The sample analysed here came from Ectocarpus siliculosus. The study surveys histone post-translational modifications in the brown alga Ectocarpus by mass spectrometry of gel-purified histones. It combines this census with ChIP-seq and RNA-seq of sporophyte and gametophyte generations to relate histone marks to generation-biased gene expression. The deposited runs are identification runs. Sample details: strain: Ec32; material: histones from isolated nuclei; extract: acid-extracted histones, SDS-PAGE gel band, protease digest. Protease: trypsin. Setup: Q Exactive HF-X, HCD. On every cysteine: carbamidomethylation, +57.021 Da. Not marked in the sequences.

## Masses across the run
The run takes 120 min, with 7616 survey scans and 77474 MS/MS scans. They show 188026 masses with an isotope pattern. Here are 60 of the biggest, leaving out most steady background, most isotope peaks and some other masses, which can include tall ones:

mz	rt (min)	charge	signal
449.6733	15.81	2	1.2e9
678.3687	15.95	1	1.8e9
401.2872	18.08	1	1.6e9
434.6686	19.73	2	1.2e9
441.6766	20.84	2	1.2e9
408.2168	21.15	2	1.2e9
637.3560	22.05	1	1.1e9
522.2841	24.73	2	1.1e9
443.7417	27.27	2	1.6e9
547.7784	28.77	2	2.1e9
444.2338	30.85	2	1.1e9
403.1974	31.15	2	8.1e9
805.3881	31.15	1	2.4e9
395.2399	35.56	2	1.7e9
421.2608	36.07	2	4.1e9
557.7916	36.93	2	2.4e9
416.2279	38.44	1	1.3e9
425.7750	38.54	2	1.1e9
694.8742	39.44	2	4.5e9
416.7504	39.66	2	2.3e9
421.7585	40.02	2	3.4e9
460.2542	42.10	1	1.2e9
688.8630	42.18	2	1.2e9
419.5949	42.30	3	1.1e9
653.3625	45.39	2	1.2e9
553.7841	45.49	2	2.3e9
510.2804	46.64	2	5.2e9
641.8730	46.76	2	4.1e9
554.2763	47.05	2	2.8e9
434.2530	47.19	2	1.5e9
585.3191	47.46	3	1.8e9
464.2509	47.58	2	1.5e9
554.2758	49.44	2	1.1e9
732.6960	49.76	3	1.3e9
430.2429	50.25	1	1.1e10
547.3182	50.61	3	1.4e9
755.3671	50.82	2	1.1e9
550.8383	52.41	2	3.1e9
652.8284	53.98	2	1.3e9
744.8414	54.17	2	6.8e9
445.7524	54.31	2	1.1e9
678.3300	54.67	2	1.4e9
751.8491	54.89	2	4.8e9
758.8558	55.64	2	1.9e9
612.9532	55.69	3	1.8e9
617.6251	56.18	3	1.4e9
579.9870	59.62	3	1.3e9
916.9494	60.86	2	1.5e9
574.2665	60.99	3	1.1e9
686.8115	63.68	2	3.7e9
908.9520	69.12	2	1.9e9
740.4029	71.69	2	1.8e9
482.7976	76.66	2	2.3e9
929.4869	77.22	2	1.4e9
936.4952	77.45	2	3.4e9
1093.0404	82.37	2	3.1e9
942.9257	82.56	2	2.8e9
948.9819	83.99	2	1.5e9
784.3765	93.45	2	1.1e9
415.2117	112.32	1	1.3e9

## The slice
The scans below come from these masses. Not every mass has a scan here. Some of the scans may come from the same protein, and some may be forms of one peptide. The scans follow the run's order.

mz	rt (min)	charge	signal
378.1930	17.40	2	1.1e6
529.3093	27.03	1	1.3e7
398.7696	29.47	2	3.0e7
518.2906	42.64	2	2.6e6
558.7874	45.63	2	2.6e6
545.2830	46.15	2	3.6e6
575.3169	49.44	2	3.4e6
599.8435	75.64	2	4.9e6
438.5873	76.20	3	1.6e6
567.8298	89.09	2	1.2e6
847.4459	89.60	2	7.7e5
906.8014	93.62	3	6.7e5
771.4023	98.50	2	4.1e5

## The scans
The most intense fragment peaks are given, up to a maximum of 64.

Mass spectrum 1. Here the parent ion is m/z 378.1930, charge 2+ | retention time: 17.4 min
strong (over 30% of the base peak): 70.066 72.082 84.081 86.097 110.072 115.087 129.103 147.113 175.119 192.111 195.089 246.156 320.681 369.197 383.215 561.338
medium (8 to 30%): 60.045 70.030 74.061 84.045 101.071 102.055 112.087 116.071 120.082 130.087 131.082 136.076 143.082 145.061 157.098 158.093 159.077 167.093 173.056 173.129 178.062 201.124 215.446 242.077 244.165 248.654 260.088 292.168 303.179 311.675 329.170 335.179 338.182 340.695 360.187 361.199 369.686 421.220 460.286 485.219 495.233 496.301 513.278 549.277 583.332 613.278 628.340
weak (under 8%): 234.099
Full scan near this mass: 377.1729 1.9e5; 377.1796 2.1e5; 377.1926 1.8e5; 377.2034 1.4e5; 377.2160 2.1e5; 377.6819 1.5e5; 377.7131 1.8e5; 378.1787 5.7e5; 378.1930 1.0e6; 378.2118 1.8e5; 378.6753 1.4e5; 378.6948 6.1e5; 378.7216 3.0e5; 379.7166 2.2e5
Possible identities:
- GDSIHAR [likely]
Source protein: Attractin/MKLN-like beta-propeller domain-containing protein (Esi_0187_0029, D7FP81), if the peptide is right
Marked peaks: 60.045 immonium S, 86.097 immonium L/I, 110.072 immonium H, 112.087 immonium R-NH3, 145.061 a_2, 158.093 y_1-NH3, 173.056 b_2, 175.119 y_1, 242.077 b_3-H2O, 246.156 y_2, 248.654 y_4 2+, 260.088 b_3, 292.168 y_5 2+, 338.182 SIH internal, 383.215 y_3, 496.301 y_4, 583.332 y_5

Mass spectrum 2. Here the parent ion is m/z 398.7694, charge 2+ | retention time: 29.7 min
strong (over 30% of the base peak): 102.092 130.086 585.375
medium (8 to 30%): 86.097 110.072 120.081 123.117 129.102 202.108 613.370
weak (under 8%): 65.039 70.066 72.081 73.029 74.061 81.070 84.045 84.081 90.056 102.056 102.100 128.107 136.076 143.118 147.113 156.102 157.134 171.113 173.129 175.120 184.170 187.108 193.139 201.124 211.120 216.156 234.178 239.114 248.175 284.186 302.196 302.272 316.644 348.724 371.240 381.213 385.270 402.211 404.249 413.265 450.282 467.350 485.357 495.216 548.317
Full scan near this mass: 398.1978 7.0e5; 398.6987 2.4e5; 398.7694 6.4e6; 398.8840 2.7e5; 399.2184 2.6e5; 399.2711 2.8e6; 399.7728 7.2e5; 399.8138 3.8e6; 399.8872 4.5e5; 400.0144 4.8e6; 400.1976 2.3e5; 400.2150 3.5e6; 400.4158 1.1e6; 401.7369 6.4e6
Possible identities: unknown

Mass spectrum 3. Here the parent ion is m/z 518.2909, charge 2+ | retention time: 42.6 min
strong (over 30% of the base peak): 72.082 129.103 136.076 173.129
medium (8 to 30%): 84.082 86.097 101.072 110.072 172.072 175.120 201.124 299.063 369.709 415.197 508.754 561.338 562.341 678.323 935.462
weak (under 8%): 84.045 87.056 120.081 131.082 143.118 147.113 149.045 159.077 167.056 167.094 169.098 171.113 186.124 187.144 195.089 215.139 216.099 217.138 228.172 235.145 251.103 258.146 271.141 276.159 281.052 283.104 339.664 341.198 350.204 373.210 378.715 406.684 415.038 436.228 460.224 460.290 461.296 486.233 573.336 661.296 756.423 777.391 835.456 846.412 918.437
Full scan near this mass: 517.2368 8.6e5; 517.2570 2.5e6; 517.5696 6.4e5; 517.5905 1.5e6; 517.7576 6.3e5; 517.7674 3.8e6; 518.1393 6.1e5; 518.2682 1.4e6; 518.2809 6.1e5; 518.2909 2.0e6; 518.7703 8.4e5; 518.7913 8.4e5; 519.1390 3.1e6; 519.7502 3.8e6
Possible identities:
- TVYVISPEK [probable]
Source protein: Glutathione peroxidase (GPX, D8LHH9)
Marked peaks: 72.082 immonium V, 84.045 immonium E-H2O, 84.082 immonium K-NH3, 86.097 immonium L/I, 129.103 y_1-H2O, 136.076 immonium Y, 147.113 y_1, 173.129 a_2, 201.124 b_2, 258.146 y_2-H2O, 276.159 y_2, 373.210 y_3, 835.456 y_7

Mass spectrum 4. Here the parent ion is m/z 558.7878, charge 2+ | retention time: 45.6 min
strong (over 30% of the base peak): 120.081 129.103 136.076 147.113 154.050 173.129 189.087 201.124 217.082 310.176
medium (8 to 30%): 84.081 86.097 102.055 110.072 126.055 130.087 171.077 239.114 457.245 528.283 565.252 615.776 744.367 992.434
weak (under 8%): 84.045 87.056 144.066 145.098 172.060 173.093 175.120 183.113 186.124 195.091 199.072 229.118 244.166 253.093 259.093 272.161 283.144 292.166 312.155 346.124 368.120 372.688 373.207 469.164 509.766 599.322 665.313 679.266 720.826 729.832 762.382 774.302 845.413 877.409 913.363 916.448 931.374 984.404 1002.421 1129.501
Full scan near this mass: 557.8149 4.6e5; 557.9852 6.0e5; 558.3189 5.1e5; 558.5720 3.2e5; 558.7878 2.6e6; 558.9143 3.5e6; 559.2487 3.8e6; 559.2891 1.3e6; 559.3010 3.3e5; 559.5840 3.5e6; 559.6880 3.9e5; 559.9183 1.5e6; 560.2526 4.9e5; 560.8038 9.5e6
Possible identities:
- SLATPADWQK [probable]
Source protein: Glutathione peroxidase (GPX, D8LHH9)
Marked peaks: 84.045 immonium Q-NH3, 84.081 immonium K-NH3, 86.097 immonium L/I, 129.103 y_1-H2O, 130.087 y_1-NH3, 147.113 y_1, 173.129 a_2, 183.113 b_2-H2O, 201.124 b_2, 244.166 a_3, 272.161 b_3, 372.688 y_6 2+, 373.207 b_4, 744.367 y_6, 845.413 y_7, 916.448 y_8

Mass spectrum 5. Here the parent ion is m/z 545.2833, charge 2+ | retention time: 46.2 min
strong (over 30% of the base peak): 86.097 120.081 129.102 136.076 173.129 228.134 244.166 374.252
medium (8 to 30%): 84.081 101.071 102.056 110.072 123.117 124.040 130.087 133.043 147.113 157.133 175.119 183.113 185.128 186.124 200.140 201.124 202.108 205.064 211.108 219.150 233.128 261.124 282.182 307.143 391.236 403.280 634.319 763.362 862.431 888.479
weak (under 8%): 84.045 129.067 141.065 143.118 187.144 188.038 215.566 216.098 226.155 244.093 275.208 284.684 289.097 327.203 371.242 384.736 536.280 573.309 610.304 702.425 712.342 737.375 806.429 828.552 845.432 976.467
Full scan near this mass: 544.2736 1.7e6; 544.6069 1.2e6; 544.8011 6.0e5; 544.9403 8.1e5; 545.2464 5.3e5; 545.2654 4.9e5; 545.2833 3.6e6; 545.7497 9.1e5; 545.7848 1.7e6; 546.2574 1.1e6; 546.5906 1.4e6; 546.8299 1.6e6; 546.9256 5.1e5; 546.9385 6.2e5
Possible identities:
- LNVEGGEFPK [confident]
Source protein: Glutathione peroxidase (GPX, D8LHH9)
Marked peaks: 84.045 immonium E-H2O, 84.081 immonium K-NH3, 86.097 immonium L/I, 102.056 immonium E, 120.081 immonium F, 129.102 y_1-H2O, 130.087 y_1-NH3, 147.113 y_1, 200.140 a_2, 211.108 b_2-NH3, 226.155 y_2-H2O, 228.134 b_2, 244.093 EGG internal, 244.166 y_2, 327.203 b_3, 391.236 y_3, 536.280 prec-H2O 2+, 634.319 y_6, 763.362 y_7, 862.431 y_8, 976.467 y_9

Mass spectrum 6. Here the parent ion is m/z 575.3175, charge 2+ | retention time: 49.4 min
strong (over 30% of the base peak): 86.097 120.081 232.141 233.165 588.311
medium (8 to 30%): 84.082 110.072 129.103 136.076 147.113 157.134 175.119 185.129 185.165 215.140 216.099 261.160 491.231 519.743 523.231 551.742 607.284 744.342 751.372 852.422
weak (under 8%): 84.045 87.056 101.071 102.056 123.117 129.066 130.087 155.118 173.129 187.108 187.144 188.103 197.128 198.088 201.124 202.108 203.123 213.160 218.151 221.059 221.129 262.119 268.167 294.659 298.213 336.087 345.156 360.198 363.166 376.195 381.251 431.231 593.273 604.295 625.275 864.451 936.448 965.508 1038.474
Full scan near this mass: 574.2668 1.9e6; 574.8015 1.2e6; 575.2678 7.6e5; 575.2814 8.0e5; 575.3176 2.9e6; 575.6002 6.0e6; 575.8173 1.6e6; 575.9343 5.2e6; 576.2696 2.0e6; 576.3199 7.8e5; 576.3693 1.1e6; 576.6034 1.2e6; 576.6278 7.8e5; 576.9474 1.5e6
Possible identities:
- LALTYPASTGR [confident]
Source protein: Glutathione peroxidase (GPX, D8LHH9)
Marked peaks: 86.097 immonium L/I, 136.076 immonium Y, 157.134 a_2, 175.119 y_1, 185.129 b_2, 187.144 LT-CO internal, 197.128 LT-H2O internal, 215.140 LT internal, 232.141 y_2, 294.659 y_6 2+, 298.213 b_3, 376.195 y_7 2+, 381.251 b_4-H2O, 588.311 y_6, 751.372 y_7, 852.422 y_8, 965.508 y_9

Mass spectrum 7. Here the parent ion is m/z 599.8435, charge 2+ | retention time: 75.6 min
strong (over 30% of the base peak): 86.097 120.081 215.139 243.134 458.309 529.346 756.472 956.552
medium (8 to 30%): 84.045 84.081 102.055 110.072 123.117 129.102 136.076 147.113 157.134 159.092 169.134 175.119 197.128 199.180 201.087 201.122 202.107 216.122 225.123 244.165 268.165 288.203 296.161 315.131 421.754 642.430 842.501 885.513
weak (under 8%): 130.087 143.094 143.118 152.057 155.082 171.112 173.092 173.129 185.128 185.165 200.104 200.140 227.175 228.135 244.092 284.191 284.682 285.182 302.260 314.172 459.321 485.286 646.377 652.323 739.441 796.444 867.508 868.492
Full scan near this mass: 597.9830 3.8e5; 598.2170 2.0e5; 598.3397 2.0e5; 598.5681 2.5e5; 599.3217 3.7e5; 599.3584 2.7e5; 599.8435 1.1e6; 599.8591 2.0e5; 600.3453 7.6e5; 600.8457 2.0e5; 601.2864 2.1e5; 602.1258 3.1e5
Possible identities:
- ELAENLAGLLR [confident]
Source protein: Uncharacterized protein (Esi_0033_0003, D7FXP8)
Marked peaks: 84.045 immonium E-H2O, 86.097 immonium L/I, 102.055 a_1, 143.118 GL-CO internal, 157.134 LA-CO internal, 171.112 GL internal, 173.092 AE-CO internal, 175.119 y_1, 185.128 LA internal, 199.180 LL-CO internal, 200.140 NL-CO internal, 201.087 AE internal, 215.139 a_2, 225.123 b_2-H2O, 227.175 LL internal, 228.135 NL internal, 243.134 b_2, 244.092 EN internal, 288.203 y_2, 296.161 b_3-H2O, 314.172 b_3, 315.131 AEN internal, 458.309 y_4, 529.346 y_5, 642.430 y_6, 652.323 b_6-H2O, 739.441 y_7-NH3, 756.472 y_7, 867.508 y_8-H2O, 868.492 y_8-NH3, 885.513 y_8, 956.552 y_9

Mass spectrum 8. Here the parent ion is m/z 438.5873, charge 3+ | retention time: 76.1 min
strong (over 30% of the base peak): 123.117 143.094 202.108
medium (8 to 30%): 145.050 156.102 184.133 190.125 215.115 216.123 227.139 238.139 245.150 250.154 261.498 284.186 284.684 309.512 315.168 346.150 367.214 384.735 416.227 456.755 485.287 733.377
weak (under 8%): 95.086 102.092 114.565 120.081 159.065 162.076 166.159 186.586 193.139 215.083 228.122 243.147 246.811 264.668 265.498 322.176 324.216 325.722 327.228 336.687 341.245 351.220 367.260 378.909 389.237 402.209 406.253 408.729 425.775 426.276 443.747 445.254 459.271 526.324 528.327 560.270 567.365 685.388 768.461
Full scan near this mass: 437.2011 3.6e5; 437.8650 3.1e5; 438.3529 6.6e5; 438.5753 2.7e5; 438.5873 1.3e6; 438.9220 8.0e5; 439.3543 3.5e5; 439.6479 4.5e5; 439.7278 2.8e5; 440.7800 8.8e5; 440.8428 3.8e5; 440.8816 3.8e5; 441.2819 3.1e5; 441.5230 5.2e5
Possible identities: unknown

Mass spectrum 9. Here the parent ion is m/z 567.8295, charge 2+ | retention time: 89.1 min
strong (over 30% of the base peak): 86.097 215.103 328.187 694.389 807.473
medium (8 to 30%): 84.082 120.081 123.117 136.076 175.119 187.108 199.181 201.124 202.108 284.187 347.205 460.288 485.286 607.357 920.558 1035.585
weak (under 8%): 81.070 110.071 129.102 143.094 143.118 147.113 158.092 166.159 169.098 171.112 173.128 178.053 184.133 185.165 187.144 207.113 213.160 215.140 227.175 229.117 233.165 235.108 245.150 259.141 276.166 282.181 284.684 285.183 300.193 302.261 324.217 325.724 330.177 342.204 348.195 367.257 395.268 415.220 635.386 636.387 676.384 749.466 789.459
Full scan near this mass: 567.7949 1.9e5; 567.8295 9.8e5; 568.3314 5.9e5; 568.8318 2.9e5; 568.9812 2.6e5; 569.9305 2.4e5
Possible identities:
- VDLLSFIATR [confident]
Source protein: Cystathionine beta-synthase (CBS, D8LKG4)
Marked peaks: 86.097 immonium L/I, 120.081 immonium F, 158.092 y_1-NH3, 173.128 LS-CO internal, 175.119 y_1, 187.108 a_2, 199.181 LL-CO internal, 201.124 LS internal, 207.113 SF-CO internal, 215.103 b_2, 227.175 LL internal, 229.117 DL internal, 235.108 SF internal, 259.141 y_2-NH3, 276.166 y_2, 300.193 a_3, 328.187 b_3, 330.177 y_3-NH3, 342.204 DLL internal, 347.205 y_3, 348.195 LSF internal, 460.288 y_4, 607.357 y_5, 676.384 y_6-H2O, 694.389 y_6, 789.459 y_7-H2O, 807.473 y_7, 920.558 y_8, 1035.585 y_9

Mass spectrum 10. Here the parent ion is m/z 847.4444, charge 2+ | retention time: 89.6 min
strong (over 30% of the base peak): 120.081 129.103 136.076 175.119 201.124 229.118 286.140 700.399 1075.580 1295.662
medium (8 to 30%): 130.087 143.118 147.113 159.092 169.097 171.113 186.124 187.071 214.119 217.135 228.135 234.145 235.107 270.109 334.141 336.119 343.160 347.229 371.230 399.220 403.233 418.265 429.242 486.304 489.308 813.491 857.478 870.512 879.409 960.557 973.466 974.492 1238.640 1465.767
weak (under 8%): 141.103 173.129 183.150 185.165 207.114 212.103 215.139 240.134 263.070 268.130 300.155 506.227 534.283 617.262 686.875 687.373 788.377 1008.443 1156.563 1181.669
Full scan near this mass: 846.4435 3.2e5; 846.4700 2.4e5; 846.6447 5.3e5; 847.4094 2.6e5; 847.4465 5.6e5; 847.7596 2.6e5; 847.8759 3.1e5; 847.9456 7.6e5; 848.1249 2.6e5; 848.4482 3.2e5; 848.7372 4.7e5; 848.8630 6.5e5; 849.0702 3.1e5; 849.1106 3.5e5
Possible identities:
- VEGIGYDFIPTVLDR [confident]
Source protein: Cystathionine beta-synthase (CBS, D8LKG4)
Marked peaks: 120.081 immonium F, 136.076 immonium Y, 143.118 GI-CO internal, 171.113 GI internal, 175.119 y_1, 187.071 EG internal, 201.124 a_2, 228.135 GIG internal, 229.118 b_2, 268.130 b_3-H2O, 286.140 b_3, 300.155 EGI internal, 336.119 GYD internal, 371.230 a_4, 399.220 b_4, 403.233 y_3, 700.399 y_6, 813.491 y_7, 960.557 y_8, 1075.580 y_9, 1238.640 y_10, 1295.662 y_11, 1465.767 y_13

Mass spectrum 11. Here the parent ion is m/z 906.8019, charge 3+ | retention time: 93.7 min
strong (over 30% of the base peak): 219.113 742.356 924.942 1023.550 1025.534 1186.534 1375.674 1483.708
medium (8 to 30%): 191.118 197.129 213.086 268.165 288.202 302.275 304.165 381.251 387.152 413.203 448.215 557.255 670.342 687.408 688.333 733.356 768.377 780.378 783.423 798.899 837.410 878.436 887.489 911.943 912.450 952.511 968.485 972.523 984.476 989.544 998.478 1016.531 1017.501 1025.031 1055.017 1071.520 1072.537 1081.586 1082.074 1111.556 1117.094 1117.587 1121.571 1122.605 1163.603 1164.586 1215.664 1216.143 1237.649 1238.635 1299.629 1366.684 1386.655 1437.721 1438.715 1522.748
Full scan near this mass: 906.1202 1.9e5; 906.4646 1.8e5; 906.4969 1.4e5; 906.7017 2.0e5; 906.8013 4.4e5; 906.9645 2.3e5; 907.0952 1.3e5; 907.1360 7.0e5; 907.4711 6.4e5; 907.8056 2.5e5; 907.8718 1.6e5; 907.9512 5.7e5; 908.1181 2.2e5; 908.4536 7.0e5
Possible identities:
- SSDPVALLLGDKFPDFEAETTAGPIK [probable]
Source protein: Glutathione peroxidase (GPX, D8LHH9)
Marked peaks: 268.165 PVA internal, 381.251 PVAL internal, 387.152 b_4, 557.255 b_6, 670.342 b_7, 687.408 y_7, 688.333 y_13 2+, 783.423 b_8, 887.489 y_9, 911.943 y_17 2+, 912.450 y_17 2+ isotope, 968.485 y_18 2+, 1016.531 y_10, 1025.031 y_19 2+, 1025.534 y_19 2+ isotope, 1081.586 y_20 2+, 1117.094 y_21 2+, 1117.587 y_21 2+ isotope, 1163.603 y_11, 1375.674 y_13, 1522.748 y_14

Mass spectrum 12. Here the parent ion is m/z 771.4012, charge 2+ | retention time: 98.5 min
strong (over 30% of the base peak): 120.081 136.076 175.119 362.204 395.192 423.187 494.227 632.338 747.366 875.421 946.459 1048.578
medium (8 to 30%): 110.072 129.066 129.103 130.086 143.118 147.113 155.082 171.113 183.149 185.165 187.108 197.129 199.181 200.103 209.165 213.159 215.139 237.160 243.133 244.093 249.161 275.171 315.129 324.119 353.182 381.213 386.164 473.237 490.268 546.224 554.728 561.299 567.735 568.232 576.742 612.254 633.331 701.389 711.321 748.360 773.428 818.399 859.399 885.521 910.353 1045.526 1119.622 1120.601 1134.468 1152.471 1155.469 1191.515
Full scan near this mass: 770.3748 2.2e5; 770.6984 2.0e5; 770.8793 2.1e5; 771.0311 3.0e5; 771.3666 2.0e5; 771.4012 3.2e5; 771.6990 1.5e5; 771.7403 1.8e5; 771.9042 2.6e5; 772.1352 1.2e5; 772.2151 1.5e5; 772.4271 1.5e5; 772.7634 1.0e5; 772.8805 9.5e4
Possible identities:
- (-17.03)-QPDVAYLANVVVDR [probable]
Source protein: N-acetyltransferase domain-containing protein (Esi_0444_0002, D7G199)
Marked peaks: 136.076 immonium Y, 175.119 y_1, 324.119 b_3, 395.192 a_4, 423.187 b_4, 494.227 b_5, 701.389 y_6, 885.521 y_8, 1048.578 y_9, 1119.622 y_10

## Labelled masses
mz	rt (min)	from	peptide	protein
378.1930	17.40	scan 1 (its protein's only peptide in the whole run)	GDSIHAR (uncertain)	Attractin/MKLN-like beta-propeller domain-containing protein (D7FP81), if the peptide is right (rests on one peptide)
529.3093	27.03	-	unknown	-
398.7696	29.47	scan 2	unknown	-
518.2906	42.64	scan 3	TVYVISPEK	GPX
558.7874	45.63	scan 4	SLATPADWQK	GPX
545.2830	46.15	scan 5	LNVEGGEFPK	GPX
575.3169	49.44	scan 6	LALTYPASTGR	GPX
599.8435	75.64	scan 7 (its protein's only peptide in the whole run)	ELAENLAGLLR	Uncharacterized protein (D7FXP8) (rests on one peptide)
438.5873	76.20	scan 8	unknown	-
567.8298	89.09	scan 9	VDLLSFIATR	CBS
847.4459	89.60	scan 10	VEGIGYDFIPTVLDR	CBS
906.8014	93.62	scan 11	SSDPVALLLGDKFPDFEAETTAGPIK	GPX
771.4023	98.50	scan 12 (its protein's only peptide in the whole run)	(-17.03)-QPDVAYLANVVVDR	N-acetyltransferase domain-containing protein (D7G199) (rests on one peptide)

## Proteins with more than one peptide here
- Scans 3, 4, 5, 6 and 11: 5 peptides of Glutathione peroxidase (GPX, D8LHH9). These scans cover residues 2-27, 60-69, 135-143, 147-157 and 176-185 of its 225 residues.
- Scans 9 and 10: 2 peptides of Cystathionine beta-synthase (CBS, D8LKG4). These scans cover residues 302-316 and 552-561 of its 572 residues.